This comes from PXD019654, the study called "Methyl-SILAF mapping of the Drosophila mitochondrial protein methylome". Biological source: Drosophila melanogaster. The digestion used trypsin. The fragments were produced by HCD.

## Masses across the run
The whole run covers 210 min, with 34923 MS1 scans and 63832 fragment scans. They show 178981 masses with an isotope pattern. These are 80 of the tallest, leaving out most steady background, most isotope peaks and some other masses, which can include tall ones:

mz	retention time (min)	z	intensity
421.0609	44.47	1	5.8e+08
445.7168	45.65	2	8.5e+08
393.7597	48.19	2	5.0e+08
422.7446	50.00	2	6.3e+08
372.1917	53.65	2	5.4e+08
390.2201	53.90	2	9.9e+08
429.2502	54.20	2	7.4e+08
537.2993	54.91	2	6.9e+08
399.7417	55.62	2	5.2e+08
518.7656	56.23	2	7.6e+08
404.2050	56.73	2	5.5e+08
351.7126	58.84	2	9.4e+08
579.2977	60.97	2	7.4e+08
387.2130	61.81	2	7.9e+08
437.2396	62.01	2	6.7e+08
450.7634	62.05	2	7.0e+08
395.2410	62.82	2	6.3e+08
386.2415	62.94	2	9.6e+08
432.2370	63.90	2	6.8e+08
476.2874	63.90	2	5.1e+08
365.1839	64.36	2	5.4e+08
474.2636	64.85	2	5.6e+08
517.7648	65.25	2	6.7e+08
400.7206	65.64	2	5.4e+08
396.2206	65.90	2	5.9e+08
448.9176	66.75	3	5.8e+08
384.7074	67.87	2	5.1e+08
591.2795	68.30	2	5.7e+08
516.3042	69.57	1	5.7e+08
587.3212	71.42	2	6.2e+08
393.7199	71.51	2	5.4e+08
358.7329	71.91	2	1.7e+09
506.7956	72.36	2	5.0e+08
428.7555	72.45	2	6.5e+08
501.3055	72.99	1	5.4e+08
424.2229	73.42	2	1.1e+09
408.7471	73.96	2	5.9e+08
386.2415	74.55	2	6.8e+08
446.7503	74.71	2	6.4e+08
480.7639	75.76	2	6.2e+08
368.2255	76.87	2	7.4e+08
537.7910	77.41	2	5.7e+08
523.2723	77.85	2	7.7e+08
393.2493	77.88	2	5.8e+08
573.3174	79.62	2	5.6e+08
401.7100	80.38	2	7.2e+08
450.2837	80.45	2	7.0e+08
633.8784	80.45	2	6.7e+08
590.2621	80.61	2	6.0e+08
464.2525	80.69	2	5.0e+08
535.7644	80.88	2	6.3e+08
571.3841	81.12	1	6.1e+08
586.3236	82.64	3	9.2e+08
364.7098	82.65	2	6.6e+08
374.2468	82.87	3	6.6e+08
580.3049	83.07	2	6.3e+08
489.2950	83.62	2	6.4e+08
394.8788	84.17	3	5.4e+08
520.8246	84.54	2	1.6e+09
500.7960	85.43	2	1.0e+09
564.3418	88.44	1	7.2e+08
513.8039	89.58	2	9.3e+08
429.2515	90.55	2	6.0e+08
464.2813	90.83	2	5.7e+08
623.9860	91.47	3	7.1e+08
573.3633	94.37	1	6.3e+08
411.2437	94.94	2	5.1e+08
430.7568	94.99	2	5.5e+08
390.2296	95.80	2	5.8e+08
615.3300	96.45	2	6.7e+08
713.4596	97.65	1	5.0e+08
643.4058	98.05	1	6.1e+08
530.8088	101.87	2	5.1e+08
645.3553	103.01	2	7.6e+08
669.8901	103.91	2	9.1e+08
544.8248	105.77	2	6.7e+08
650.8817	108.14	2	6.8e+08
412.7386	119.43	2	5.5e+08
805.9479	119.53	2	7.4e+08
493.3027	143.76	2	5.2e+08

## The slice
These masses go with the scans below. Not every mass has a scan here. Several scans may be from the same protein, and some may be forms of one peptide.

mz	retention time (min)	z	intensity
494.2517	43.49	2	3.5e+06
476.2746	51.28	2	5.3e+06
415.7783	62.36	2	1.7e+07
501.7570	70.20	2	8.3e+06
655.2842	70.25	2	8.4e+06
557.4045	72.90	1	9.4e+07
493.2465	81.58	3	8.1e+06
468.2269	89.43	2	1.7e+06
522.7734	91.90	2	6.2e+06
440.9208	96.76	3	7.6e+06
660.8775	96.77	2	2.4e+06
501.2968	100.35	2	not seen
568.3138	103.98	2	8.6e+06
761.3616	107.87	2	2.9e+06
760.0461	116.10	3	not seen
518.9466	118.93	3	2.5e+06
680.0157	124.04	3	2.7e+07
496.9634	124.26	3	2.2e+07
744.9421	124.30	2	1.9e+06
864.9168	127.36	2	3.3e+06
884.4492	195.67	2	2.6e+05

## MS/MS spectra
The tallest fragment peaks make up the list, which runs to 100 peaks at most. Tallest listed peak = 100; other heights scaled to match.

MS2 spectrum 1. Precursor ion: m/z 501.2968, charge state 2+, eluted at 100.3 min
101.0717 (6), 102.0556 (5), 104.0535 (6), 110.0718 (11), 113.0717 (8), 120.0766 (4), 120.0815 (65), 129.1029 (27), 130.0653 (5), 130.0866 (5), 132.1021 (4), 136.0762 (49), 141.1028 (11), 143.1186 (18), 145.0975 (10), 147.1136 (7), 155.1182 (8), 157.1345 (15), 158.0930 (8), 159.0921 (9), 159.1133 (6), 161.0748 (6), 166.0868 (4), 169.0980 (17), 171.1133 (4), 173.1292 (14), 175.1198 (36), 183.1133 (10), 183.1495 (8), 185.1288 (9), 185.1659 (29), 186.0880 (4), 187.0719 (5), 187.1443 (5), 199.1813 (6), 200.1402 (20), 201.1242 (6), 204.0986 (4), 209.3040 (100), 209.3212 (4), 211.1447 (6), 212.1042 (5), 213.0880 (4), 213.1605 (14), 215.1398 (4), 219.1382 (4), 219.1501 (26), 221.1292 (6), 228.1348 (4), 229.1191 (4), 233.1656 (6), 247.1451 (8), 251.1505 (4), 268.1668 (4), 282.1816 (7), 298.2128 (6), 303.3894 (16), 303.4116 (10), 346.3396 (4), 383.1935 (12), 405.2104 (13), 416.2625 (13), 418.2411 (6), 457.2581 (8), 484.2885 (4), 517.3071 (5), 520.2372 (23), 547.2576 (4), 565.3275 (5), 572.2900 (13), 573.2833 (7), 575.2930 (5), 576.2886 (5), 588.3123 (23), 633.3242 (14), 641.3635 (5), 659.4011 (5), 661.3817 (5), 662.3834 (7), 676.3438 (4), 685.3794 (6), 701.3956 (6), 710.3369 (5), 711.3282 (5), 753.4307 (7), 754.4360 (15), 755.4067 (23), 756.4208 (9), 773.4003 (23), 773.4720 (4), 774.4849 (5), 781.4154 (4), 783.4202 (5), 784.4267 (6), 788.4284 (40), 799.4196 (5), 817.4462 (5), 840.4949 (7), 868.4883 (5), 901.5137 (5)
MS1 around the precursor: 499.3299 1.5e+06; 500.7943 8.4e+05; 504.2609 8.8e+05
Ion assignments: none
Match: not identified

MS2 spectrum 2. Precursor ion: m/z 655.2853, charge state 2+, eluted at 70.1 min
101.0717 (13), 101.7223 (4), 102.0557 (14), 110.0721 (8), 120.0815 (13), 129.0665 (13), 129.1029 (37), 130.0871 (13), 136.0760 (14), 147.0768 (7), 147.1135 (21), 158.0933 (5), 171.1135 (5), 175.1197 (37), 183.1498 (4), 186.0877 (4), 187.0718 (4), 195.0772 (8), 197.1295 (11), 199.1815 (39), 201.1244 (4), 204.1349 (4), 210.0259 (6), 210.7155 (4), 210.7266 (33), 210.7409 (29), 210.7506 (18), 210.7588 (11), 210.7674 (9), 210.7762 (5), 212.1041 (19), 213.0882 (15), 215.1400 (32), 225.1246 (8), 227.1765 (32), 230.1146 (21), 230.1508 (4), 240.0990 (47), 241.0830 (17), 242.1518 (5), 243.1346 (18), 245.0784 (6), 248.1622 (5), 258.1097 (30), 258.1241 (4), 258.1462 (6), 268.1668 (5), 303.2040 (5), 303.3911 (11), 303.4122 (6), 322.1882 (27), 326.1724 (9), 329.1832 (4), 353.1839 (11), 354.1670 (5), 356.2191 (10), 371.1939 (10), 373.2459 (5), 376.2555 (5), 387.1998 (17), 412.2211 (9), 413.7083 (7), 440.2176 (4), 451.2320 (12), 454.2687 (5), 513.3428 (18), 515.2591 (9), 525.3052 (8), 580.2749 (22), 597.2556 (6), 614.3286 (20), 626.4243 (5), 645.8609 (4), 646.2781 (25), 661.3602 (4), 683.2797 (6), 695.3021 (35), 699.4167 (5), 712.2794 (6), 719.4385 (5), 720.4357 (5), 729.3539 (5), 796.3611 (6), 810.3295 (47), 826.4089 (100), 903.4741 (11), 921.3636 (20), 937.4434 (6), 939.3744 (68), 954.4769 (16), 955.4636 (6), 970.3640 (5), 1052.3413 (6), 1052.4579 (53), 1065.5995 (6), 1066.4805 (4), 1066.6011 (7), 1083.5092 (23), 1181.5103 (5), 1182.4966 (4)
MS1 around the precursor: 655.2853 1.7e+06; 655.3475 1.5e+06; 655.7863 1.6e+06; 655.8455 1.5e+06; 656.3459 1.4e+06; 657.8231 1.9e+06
Ion assignments: y1 175.12 | y2 322.19 | y3 451.23 | y4 580.27 | y5 695.30 | y6 810.33 | y7 939.37 | y8 1052.46 | y9 1181.51 | b2 258.11 | b3 371.19 | y1-NH3 158.09 | y7-H2O 921.36 | b2-H2O 240.10 | b2-NH3 241.08 | b3-H2O 353.18 | b3-NH3 354.17 | b5-H2O 597.26 | b6-H2O 712.28 | b8-H2O 970.36 | a1 101.07 | a2 230.11 | parent-H2O++ 646.28 | imm. E 102.06 | imm. F 120.08
Match: QEIEDDEEFR, confident, 99%
Protein: LD06441p (mRpS35, Q9VZX6)

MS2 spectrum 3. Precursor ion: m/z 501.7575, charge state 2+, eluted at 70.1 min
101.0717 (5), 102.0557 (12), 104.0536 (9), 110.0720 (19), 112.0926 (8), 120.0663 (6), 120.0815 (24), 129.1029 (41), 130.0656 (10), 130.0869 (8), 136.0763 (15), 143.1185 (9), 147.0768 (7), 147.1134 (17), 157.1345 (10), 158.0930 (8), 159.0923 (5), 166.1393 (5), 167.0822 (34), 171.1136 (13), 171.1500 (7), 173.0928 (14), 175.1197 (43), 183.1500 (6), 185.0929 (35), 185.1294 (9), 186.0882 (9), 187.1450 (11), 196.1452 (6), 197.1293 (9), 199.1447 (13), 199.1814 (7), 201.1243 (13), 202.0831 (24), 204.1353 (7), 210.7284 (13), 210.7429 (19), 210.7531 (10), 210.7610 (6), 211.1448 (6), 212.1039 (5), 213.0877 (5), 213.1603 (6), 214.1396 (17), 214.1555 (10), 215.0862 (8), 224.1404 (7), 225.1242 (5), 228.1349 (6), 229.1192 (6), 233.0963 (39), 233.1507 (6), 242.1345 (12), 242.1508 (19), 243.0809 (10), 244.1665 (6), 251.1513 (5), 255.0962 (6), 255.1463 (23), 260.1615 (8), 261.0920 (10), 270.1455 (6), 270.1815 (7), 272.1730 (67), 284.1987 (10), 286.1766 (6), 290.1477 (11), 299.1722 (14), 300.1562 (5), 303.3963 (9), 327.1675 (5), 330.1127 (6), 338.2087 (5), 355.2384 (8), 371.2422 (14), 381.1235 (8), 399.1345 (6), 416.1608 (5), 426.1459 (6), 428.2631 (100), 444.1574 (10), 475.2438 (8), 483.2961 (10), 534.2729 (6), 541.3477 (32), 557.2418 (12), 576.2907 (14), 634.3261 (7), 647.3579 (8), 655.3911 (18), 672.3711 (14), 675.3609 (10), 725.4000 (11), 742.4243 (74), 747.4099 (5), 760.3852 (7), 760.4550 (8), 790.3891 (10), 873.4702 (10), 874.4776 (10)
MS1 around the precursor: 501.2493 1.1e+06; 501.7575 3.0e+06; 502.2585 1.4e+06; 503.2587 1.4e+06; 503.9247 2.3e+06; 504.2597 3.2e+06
Ion assignments: y1 175.12 | y2 272.17 | y3 371.24 | y4 428.26 | y5 541.35 | y6 655.39 | y7 742.42 | y8 873.47 | b2 261.09 | y1-NH3 158.09 | y2-NH3 255.15 | y7-NH3 725.40 | b2-H2O 243.08 | b3-H2O 330.11 | b4-H2O 444.16 | b5-H2O 557.24 | a1 102.06 | a2 233.10 | int(LGV) 270.18 | imm. M 104.05 | y8 isotope 874.48
Match: EMSNLGVPR, confident, 99%
Protein: Lysozyme E (LysE, P37159) (or a close relative)

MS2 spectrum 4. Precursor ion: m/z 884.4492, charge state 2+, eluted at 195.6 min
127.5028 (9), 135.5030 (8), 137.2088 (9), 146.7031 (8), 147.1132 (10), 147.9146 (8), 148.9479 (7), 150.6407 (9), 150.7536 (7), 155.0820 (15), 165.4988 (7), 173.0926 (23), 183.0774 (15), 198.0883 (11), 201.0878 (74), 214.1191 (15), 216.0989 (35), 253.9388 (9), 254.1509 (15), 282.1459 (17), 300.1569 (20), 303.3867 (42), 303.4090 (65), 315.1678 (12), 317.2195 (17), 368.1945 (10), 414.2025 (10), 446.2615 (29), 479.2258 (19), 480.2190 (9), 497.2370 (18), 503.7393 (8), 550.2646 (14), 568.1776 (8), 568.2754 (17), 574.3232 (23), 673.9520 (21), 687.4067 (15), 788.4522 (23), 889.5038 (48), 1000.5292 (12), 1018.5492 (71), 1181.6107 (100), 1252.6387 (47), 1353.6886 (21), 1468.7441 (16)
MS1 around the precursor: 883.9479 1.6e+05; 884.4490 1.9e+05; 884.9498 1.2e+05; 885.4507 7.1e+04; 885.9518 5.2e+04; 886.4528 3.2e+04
Ion assignments: none
Match: no peptide assigned

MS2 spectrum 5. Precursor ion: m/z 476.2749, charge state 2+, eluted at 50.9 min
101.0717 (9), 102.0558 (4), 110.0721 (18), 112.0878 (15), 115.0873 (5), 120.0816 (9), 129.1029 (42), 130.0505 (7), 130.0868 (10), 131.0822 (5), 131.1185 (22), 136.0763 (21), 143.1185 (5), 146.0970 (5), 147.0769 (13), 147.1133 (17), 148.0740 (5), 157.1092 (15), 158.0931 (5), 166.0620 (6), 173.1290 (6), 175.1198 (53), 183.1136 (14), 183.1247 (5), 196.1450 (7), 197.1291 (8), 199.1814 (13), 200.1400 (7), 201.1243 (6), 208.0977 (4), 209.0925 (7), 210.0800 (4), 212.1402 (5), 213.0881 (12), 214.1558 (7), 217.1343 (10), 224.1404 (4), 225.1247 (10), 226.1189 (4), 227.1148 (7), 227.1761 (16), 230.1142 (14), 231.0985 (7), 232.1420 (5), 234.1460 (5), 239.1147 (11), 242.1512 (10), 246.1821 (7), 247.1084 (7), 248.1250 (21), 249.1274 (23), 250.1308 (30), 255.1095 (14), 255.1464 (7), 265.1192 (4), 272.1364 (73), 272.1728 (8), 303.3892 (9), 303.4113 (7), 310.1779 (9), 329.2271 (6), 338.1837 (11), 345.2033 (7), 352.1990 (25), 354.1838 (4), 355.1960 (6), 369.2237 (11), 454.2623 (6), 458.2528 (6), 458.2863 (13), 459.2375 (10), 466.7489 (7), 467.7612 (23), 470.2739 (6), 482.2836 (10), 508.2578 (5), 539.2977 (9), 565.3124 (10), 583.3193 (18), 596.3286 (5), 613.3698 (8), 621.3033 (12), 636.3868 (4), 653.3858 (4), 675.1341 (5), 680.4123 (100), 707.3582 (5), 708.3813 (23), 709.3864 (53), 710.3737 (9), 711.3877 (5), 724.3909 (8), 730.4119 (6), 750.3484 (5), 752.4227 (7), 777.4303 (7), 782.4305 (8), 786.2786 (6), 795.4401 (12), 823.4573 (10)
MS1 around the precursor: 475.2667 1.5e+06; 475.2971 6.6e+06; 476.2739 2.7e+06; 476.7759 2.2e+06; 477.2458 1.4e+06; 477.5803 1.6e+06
Ion assignments: y1 175.12 | y2 272.17 | y3 369.22 | y4 470.27 | y6 680.41 | y7 795.44 | b2 272.14 | b5 583.32 | b7 777.43 | y1-H2O 157.11 | y1-NH3 158.09 | y2-NH3 255.15 | y3-NH3 352.20 | b2-NH3 255.11 | b5-H2O 565.31 | parent-NH3++ 467.76 | imm. R-NH3 112.09
Match: RDPITPPR, confident, 99%
Protein: LD06441p (mRpS35, Q9VZX6)

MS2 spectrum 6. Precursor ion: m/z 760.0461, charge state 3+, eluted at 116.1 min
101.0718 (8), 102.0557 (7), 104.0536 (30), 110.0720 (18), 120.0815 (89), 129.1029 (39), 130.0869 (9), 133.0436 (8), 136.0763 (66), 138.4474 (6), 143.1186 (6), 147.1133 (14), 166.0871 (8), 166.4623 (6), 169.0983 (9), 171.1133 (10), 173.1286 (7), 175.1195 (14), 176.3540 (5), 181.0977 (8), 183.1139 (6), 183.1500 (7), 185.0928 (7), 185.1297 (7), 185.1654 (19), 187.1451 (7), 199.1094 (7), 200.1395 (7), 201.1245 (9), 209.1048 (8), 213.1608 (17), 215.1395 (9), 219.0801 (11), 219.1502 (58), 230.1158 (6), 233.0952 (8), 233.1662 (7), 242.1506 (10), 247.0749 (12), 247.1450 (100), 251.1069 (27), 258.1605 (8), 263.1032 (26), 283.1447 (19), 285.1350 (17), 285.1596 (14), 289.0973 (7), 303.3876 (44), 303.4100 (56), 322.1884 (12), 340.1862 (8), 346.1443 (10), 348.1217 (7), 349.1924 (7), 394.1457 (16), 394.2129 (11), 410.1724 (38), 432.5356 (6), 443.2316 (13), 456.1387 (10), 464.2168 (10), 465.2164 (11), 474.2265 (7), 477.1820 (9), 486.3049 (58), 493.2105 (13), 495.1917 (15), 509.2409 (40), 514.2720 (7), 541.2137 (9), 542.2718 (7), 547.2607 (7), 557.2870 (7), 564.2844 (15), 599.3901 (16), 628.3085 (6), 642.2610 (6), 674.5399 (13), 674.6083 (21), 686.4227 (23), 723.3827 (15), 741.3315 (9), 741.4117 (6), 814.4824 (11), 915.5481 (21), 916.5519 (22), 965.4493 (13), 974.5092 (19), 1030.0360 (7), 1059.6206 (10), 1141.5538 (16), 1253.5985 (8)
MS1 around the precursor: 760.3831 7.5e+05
Ion assignments: y1 175.12 | y4 486.30 | y5 599.39 | y6 686.42 | y7 814.48 | y8 974.51 | b2 285.14 | b6 723.38 | b10 1141.55 | int(PLE) 340.19 | imm. Q 101.07 | imm. E 102.06 | imm. H 110.07 | imm. F 120.08 | imm. C(cam) 133.04 | imm. Y 136.08
Match: HFPLEVTTTDYC(cam)QSLPTIR, confident, 98%
Protein: LD06441p (mRpS35, Q9VZX6)

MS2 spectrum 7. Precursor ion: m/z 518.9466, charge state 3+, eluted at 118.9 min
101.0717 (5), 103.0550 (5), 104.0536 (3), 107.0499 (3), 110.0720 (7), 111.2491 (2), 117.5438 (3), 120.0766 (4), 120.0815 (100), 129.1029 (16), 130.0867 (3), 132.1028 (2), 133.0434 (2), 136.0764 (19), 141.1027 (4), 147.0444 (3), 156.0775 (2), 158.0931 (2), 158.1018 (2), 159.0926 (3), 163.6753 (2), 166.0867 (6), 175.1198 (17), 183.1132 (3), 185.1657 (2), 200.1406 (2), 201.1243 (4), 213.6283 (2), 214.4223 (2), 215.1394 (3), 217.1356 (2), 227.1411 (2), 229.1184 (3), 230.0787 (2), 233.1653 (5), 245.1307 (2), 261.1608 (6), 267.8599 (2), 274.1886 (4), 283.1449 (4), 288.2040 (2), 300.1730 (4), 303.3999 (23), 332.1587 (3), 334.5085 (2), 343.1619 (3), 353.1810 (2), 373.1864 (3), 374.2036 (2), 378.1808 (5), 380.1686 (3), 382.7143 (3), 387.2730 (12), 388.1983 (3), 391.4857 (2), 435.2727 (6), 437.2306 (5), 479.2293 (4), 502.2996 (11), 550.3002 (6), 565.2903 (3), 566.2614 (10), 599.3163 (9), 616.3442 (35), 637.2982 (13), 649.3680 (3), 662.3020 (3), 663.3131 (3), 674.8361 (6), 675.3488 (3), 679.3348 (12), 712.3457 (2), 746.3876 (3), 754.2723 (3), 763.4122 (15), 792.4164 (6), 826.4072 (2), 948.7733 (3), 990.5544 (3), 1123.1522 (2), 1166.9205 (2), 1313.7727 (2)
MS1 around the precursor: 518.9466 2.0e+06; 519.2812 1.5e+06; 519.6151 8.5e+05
Ion assignments: y1 175.12 | y2 274.19 | y3 387.27 | y4 502.30 | y5 616.34 | y6 763.41 | b2 300.17 | b3 437.23 | b4 565.29 | b5 679.33 | b6 792.42 | y1-NH3 158.09 | y5-NH3 599.32 | y6-NH3 746.39 | b5-NH3 662.30 | b6-NH3++ 388.20 | int(DL-CO) 201.12 | int(DL) 229.12 | int(ND) 230.08 | int(LF-CO) 233.17 | int(LF) 261.16 | int(NDL) 343.16 | int(HQN) 380.17 | imm. Q 101.07 | imm. H 110.07 | imm. F 120.08 | imm. W 159.09
Match: LWHQNLFNDLVR, confident, 99%
Protein: Pyruvate kinase (Pyk, O62619)

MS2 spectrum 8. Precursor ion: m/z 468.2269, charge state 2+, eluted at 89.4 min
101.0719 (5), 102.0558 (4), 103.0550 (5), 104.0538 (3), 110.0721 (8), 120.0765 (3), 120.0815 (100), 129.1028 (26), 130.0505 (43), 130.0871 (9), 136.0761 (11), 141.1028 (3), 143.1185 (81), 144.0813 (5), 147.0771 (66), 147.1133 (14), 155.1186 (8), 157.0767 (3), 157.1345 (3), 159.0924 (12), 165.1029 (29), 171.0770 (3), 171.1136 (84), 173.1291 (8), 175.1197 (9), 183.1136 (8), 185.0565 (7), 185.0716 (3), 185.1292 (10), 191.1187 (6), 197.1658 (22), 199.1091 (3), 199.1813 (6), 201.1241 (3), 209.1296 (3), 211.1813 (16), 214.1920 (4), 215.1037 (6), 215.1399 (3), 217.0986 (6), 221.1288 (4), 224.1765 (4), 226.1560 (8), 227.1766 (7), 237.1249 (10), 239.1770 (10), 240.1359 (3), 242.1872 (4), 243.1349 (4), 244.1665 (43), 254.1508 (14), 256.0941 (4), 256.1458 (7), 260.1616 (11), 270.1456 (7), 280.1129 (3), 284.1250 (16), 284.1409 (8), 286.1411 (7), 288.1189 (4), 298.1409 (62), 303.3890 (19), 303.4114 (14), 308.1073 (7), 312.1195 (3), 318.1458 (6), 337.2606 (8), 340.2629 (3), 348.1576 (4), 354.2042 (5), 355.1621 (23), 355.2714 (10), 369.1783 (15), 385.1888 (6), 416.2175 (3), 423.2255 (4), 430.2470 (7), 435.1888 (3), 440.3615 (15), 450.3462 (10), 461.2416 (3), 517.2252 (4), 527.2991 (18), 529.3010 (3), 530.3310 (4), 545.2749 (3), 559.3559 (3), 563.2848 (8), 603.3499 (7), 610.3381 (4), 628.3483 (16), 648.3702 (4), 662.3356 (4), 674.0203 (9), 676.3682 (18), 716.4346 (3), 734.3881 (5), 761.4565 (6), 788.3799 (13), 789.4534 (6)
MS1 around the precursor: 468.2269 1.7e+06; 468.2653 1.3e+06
Ion assignments: y1 147.11 | y2 244.17 | y3 430.25 | y4 527.30 | y5 628.35 | y6 788.38 | b2 308.11 | y1-H2O 129.10 | y1-NH3 130.09 | y2-H2O 226.16 | y5-H2O 610.34 | a2 280.11 | int(TPW) 385.19 | imm. F 120.08 | imm. W 159.09
Match: FC(cam)TPWPK, confident, 98%
Protein: LD06441p (mRpS35, Q9VZX6)

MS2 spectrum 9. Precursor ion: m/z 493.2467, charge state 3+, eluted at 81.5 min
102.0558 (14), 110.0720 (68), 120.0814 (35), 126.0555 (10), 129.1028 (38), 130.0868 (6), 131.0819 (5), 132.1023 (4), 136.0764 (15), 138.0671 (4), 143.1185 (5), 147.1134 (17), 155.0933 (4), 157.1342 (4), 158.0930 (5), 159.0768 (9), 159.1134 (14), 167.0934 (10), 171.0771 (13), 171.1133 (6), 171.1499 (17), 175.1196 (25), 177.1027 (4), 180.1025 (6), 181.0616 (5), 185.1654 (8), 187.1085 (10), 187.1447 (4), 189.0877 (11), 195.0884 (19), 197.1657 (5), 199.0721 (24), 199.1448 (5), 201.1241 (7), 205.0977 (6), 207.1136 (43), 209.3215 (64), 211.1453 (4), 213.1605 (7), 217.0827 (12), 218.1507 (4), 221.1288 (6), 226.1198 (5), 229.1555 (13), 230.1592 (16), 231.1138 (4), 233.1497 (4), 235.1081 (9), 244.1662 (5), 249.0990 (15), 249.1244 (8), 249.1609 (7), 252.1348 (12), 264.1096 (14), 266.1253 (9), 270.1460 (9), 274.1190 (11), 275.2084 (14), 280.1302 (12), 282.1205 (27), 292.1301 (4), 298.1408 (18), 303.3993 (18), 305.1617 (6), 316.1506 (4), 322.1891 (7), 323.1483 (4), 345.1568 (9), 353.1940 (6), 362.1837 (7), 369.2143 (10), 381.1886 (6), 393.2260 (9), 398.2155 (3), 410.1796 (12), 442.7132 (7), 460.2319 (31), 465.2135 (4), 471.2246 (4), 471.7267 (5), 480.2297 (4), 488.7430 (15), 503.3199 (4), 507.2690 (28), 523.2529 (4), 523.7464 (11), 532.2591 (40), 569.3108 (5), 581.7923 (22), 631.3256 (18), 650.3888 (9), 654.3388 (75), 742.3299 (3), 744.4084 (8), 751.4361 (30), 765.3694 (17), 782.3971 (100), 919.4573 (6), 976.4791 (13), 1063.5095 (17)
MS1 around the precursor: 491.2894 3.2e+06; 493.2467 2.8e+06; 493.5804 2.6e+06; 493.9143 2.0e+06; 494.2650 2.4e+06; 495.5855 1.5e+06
Ion assignments: y1 175.12 | y2 322.19 | y3 393.23 | y4 507.27 | y5 654.34 | y6 782.40 | y7 919.46 | y7++ 460.23 | y8 976.48 | y8++ 488.74 | y9 1063.51 | y9++ 532.26 | y10++ 581.79 | y11++ 631.33 | b2 217.08 | b3 316.15 | y1-NH3 158.09 | y2-NH3 305.16 | y6-NH3 765.37 | y8-NH3++ 480.23 | y9-H2O++ 523.25 | y9-NH3++ 523.75 | b2-H2O 199.07 | b3-H2O 298.14 | a1 102.06 | a2 189.09 | int(SV-CO) 159.11 | int(GH-CO) 167.09 | int(VV-CO) 171.15 | int(SV) 187.11 | int(GH) 195.09 | int(VV) 199.14 | int(SGH-H2O) 264.11 | int(HQ) 266.13 | int(SGH) 282.12 | int(GHQ) 323.15 | int(VSGH) 381.19 | int(SGHQ) 410.18 | imm. H 110.07 | imm. F 120.08
Match: ESVVSGHQFNAFR, confident, 99%
Protein: Large ribosomal subunit protein bL33m (mRpL33, Q9W4L1)

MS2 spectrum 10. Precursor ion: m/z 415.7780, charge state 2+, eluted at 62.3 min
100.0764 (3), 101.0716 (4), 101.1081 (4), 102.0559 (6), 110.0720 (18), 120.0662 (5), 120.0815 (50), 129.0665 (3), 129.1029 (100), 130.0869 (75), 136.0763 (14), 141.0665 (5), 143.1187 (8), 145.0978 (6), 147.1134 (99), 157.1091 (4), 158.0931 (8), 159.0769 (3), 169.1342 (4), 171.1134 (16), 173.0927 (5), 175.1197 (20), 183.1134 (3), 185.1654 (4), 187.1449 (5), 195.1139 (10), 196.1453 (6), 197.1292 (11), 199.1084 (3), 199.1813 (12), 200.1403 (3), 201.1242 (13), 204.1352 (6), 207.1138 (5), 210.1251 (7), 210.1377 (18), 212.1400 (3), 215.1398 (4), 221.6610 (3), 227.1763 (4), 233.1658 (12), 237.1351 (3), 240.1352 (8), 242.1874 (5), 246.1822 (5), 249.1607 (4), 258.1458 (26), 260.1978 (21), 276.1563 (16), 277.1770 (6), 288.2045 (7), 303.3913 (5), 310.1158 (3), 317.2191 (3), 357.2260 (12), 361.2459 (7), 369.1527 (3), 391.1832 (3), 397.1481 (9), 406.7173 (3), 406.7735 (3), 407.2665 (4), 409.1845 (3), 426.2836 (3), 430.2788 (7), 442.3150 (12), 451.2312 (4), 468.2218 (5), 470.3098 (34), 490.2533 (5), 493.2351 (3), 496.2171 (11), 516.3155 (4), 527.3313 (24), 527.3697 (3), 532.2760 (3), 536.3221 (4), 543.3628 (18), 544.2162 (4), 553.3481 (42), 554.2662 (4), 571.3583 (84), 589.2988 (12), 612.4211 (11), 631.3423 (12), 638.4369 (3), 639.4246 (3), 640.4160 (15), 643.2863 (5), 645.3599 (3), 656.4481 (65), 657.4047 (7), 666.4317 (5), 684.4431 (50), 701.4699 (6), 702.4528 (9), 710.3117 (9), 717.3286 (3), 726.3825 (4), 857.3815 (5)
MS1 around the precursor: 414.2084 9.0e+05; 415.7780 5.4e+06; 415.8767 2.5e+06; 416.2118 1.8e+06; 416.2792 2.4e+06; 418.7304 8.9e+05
Ion assignments: y1 147.11 | y2 260.20 | y3 361.25 | b3 357.23 | b4 470.31 | b5 571.36 | b6 684.44 | y1-H2O 129.10 | y1-NH3 130.09 | y2-H2O 242.19 | b5-H2O 553.35 | b5-H2O++ 277.18 | b6-H2O 666.43 | a4 442.32 | a5 543.36 | a6 656.45 | parent-H2O++ 406.77 | parent-NH3++ 407.27 | imm. K 101.11
Match: RVTITLK, probable, 90%
Protein: LD06441p (mRpS35, Q9VZX6)

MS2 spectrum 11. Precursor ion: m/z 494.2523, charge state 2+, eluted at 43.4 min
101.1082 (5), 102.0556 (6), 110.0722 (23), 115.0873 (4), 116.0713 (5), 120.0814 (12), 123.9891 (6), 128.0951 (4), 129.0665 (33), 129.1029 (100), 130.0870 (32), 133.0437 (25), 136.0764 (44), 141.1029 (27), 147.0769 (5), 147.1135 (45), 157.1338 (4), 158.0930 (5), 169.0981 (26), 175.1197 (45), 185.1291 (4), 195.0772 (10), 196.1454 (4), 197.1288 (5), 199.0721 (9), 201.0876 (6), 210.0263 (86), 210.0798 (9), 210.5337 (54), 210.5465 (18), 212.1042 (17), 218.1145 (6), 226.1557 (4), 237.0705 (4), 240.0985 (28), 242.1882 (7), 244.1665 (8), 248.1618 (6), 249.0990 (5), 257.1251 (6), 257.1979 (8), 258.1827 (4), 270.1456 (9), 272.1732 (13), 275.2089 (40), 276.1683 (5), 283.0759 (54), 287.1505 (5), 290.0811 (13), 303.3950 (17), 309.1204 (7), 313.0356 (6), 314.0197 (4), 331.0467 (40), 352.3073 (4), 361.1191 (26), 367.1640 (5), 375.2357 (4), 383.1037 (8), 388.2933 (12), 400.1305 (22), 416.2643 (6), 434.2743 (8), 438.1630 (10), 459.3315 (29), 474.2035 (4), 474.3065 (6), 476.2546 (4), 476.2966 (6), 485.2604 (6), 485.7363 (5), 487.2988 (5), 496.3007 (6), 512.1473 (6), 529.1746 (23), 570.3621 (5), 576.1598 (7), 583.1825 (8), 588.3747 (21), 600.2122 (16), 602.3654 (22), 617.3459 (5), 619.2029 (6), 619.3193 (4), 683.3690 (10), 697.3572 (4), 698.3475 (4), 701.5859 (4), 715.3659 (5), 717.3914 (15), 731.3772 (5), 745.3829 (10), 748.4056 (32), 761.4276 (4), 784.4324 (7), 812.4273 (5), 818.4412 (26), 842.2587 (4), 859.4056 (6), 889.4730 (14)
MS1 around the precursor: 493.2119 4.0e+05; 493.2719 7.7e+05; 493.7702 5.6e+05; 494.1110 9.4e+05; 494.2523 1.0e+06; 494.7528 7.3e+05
Ion assignments: y1 147.11 | y2 275.21 | y3 388.29 | y4 459.33 | y5 588.37 | y6 748.41 | b2 240.10 | b3 400.13 | b4 529.17 | b5 600.21 | y1-H2O 129.10 | y1-NH3 130.09 | y2-H2O 257.20 | y2-NH3 258.18 | y5-H2O 570.36 | y6-NH3 731.38 | b3-NH3 383.10 | b4-NH3 512.15 | b5-NH3 583.18 | a2 212.10 | parent-NH3++ 485.74 | int(C(cam)EA) 361.12 | int(C(cam)EAI) 474.20 | imm. K 101.11 | imm. E 102.06 | imm. C(cam) 133.04
Match: (pyro)-QQC(cam)EAIKK, confident, 99%
Protein: LD06441p (mRpS35, Q9VZX6)

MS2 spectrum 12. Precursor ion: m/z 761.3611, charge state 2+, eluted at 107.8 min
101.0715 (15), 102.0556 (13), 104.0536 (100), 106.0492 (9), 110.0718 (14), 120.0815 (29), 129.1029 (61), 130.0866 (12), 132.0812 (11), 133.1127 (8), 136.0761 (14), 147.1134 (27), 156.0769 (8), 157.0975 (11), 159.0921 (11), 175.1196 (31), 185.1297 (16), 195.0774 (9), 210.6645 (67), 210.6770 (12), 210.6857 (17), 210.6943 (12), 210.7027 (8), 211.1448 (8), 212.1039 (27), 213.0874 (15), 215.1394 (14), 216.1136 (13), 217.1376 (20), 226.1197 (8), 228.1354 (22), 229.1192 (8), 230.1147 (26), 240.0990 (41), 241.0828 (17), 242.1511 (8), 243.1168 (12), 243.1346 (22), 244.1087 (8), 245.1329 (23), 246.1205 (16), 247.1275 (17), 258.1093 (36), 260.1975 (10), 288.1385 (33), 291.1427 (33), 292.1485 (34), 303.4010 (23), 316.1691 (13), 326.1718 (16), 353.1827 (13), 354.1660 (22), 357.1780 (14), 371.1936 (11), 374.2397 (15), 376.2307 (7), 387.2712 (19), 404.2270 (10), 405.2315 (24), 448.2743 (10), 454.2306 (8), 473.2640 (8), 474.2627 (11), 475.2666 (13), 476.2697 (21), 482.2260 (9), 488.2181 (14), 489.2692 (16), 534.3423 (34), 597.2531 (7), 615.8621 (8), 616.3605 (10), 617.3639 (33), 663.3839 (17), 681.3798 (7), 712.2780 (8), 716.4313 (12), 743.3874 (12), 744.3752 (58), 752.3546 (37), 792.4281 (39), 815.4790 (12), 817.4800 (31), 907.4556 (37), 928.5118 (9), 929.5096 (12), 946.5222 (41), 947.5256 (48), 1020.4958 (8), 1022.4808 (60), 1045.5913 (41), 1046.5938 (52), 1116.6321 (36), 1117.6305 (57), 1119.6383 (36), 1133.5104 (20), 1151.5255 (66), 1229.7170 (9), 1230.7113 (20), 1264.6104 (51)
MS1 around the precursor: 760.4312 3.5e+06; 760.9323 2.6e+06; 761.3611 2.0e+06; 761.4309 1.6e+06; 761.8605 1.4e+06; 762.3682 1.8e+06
Compared with scan 2, the neutral mass is about 212.15 Da heavier. Shared peaks include that scan's b2 and b3. Shifted by that mass: scan 2's y1 to 387.27 (y3 here), y2 to 534.34 (y4 here), y3 to 663.38 (y5 here), y4 to 792.43 (y6 here), y5 to 907.46 (y7 here).
Ion assignments: y3 387.27 | y4 534.34 | y5 663.38 | y6 792.43 | y7 907.46 | y7++ 454.23 | y8 1022.48 | y9 1151.53 | y10 1264.61 | b2 258.11 | b3 371.19 | y9-H2O 1133.51 | b2-H2O 240.10 | b2-NH3 241.08 | b3-H2O 353.18 | b3-NH3 354.17 | b4-H2O 482.23 | b5-H2O 597.25 | b6-H2O 712.28 | a1 101.07 | a2 230.11 | parent-H2O++ 752.35 | imm. E 102.06 | imm. F 120.08
Match: QEIEDDEEFRVL, confident, 99%
Protein: LD06441p (mRpS35, Q9VZX6)

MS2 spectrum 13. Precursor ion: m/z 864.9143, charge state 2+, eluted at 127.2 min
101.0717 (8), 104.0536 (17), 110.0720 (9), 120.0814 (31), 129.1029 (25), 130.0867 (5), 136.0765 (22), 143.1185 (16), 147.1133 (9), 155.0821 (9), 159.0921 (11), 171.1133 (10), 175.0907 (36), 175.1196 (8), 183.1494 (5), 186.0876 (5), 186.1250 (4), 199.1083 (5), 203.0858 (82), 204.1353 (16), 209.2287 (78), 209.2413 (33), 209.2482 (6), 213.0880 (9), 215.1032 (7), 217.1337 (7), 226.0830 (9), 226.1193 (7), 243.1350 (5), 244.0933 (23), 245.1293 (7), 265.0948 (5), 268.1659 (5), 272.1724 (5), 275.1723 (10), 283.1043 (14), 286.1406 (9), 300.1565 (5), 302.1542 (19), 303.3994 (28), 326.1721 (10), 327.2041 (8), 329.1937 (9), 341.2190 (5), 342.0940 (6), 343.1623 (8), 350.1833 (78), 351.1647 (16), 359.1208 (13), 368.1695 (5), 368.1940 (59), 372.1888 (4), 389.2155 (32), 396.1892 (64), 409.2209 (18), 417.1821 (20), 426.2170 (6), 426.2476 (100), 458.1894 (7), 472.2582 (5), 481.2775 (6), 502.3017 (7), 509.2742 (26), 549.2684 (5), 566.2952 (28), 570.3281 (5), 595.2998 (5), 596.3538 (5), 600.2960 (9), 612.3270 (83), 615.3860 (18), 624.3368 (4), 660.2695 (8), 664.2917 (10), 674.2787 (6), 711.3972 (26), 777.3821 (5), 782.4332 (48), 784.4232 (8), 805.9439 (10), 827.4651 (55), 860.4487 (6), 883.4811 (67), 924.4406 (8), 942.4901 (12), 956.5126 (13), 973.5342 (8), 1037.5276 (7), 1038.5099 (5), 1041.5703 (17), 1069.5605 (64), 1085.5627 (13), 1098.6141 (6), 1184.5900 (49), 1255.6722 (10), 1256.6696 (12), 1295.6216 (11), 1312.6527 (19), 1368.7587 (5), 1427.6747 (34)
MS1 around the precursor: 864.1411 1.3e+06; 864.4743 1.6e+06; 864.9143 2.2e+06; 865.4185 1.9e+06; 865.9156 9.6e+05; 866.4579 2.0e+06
Ion assignments: y1 175.12 | y2 272.17 | y3 329.19 | y4 426.25 | y5 612.33 | y6 711.40 | y7 782.43 | y8 883.48 | y9 1069.56 | y10 1184.59 | y11 1312.65 | y12 1427.67 | b2 203.09 | b3 302.15 | b4 417.18 | b6 660.27 | y4-NH3 409.22 | y5-NH3 595.30 | y11-NH3 1295.62 | a2 175.09 | int(AV-CO) 143.12 | int(PG) 155.08 | int(AV) 171.11 | int(VD) 215.10 | int(DQ) 244.09 | int(AVD) 286.14 | int(VDQ) 343.16 | int(DQD) 359.12 | int(VDQD) 458.19 | imm. Q 101.07 | imm. M 104.05 | imm. W 159.09
Match: MAVDQDWTAVWPGPR, confident, 99%
Protein: LD06441p (mRpS35, Q9VZX6)

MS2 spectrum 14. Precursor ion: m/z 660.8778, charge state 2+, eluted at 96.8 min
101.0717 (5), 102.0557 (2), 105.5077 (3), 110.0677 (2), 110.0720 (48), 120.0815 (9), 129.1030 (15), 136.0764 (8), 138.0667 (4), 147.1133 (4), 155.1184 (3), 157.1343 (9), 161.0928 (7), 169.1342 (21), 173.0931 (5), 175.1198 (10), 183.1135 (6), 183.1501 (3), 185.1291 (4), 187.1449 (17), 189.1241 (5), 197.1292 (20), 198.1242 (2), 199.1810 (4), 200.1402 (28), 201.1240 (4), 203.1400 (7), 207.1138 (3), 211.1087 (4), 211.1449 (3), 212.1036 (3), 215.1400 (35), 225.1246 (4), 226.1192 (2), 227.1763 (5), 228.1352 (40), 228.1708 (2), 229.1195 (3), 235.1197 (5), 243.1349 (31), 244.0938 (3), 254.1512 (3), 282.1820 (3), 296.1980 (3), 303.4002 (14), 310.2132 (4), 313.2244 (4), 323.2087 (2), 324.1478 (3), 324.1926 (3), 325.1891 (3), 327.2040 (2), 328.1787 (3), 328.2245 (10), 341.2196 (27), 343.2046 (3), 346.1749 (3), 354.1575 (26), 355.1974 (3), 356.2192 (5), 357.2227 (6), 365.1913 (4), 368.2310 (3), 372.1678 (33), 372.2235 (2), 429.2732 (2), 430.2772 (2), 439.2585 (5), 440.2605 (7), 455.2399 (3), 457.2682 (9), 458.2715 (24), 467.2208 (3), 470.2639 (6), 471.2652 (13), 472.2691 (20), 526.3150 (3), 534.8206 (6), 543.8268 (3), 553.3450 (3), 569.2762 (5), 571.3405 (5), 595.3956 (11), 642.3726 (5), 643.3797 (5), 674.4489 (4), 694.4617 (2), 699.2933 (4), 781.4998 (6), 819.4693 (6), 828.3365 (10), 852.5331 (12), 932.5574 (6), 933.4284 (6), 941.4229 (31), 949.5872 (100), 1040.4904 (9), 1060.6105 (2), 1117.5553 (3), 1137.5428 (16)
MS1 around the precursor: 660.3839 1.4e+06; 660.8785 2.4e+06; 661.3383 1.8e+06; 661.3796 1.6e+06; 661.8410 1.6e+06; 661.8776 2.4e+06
Ion assignments: y1 175.12 | y5 595.40 | y6 694.46 | y7 781.50 | y8 852.53 | y9 949.59 | y10++ 543.83 | b3 372.17 | y3-NH3 368.23 | y9-NH3 932.56 | y10-H2O++ 534.82 | b3-H2O 354.16 | a2 207.11 | int(VPL) 310.21 | int(PASV) 355.20 | imm. H 110.07 | imm. F 120.08
Match: SFHPASVPLPLR, confident, 99%
Protein: LD06441p (mRpS35, Q9VZX6)

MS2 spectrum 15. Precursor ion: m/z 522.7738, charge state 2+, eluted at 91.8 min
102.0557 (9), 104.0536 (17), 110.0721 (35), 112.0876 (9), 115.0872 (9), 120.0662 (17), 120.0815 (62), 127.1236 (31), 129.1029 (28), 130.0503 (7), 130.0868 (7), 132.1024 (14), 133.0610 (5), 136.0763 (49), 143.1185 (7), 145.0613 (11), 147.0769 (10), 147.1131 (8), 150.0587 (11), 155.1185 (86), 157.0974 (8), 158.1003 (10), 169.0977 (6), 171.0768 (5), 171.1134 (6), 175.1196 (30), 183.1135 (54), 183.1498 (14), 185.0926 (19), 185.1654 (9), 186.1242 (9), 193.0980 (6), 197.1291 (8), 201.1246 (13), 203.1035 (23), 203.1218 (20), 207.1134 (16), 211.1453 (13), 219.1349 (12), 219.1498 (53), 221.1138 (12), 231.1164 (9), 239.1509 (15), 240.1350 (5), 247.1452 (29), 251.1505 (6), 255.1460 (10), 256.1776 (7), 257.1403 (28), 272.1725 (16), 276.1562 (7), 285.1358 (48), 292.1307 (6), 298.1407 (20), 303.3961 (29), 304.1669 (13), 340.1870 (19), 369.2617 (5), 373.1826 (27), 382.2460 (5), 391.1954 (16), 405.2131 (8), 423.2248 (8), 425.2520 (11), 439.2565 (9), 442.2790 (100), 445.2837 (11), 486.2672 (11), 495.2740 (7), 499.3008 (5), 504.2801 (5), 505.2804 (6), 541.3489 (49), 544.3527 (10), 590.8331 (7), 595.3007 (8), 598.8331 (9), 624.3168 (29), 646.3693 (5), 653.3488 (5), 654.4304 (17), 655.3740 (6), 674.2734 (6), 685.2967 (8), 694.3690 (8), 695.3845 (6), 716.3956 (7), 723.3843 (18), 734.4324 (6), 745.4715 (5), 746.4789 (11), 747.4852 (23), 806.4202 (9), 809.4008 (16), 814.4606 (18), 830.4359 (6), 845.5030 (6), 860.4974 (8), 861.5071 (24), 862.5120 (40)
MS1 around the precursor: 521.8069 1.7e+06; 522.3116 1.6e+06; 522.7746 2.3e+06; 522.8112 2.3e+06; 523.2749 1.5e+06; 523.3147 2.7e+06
Ion assignments: y1 120.07 | y2 221.11 | b2 285.14 | b4 495.27 | b5 624.32 | b6 723.38 | y1-H2O 102.06 | y2-H2O 203.10 | b7-H2O 806.42 | a2 257.14 | imm. H 110.07 | imm. F 120.08
Match: HFPLEVTTT, probable, 85%; alternatively anything else, unlikely, 15%
Protein: LD06441p (mRpS35, Q9VZX6)

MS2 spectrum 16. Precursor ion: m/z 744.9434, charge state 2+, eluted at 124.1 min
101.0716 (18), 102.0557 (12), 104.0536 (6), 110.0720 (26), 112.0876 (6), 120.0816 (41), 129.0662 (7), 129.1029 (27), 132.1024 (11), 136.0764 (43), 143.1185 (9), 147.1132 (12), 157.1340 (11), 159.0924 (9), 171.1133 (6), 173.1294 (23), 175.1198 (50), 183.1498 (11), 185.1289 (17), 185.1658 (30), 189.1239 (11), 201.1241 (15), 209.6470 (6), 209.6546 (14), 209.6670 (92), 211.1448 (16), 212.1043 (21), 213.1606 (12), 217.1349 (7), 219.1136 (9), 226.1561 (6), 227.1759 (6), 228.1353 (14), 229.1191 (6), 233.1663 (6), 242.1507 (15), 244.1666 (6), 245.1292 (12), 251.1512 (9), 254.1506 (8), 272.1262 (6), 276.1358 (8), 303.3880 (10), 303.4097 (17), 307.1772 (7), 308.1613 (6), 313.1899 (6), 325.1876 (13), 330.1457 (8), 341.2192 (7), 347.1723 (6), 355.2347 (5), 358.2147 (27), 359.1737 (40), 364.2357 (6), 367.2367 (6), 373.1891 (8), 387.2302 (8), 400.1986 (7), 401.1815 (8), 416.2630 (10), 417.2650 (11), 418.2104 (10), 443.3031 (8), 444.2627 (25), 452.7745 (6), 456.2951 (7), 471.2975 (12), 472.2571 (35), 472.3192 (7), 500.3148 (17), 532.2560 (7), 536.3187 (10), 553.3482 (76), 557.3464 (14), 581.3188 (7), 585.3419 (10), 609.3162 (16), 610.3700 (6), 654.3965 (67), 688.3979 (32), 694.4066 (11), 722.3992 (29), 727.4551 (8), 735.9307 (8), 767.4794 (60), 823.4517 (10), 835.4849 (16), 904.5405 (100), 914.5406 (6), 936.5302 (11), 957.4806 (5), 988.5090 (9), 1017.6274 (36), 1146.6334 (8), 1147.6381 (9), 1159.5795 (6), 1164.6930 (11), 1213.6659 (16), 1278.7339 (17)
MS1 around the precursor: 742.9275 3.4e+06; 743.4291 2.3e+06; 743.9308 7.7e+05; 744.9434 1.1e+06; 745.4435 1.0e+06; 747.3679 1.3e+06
Ion assignments: y1 175.12 | y4 456.30 | y5 553.35 | y6 654.40 | y7 767.48 | y8 904.54 | y8++ 452.77 | y9 1017.63 | y10 1164.69 | y11 1278.73 | y12++ 688.40 | b2 211.14 | b3 325.19 | b4 472.26 | b5 585.34 | b6 722.40 | b7 835.48 | b8 936.53 | y5-NH3 536.32 | y8-NH3++ 444.26 | y9-H2O++ 500.31 | b3-H2O 307.18 | b3-NH3 308.16 | a2 183.15 | a5 557.35 | a6 694.41 | parent-H2O++ 735.93 | int(AI-CO) 157.13 | int(AI) 185.13 | int(PN) 212.10 | int(LH) 251.15 | int(PNF) 359.17 | int(LHL) 364.24 | int(PNFLH) 609.32 | imm. H 110.07 | imm. R-NH3 112.09 | imm. F 120.08
Match: IPNFLHLTPPAIR, confident, 99%
Protein: LD06441p (mRpS35, Q9VZX6)

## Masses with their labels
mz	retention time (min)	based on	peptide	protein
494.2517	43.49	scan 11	(pyro)-QQC(cam)EAIKK	mRpS35
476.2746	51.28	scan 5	RDPITPPR	mRpS35
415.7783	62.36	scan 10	RVTITLK	mRpS35
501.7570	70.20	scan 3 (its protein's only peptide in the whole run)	EMSNLGVPR	LysE (or a close relative) (rests on one peptide)
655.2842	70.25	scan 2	QEIEDDEEFR	mRpS35
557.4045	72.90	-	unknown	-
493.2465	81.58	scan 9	ESVVSGHQFNAFR	mRpL33
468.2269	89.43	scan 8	FC(cam)TPWPK	mRpS35
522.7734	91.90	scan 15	HFPLEVTTT	mRpS35
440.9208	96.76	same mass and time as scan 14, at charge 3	SFHPASVPLPLR	mRpS35
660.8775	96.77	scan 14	SFHPASVPLPLR	mRpS35
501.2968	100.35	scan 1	unknown	-
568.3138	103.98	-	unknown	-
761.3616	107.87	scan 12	QEIEDDEEFRVL	mRpS35
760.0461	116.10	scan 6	HFPLEVTTTDYC(cam)QSLPTIR	mRpS35
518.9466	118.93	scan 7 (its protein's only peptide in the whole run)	LWHQNLFNDLVR	Pyk (rests on one peptide)
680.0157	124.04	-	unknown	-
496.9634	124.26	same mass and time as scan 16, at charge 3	IPNFLHLTPPAIR	mRpS35
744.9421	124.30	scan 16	IPNFLHLTPPAIR	mRpS35
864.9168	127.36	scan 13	MAVDQDWTAVWPGPR	mRpS35
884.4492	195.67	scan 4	unknown	-

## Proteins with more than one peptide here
- Scans 2, 5, 6, 8, 10, 11, 12, 13, 14, 15 and 16: 11 peptides of LD06441p (mRpS35, Q9VZX6). These scans cover residues 33-44, 61-68, 72-98, 120-147, 158-176 and 182-188 of its 326 residues.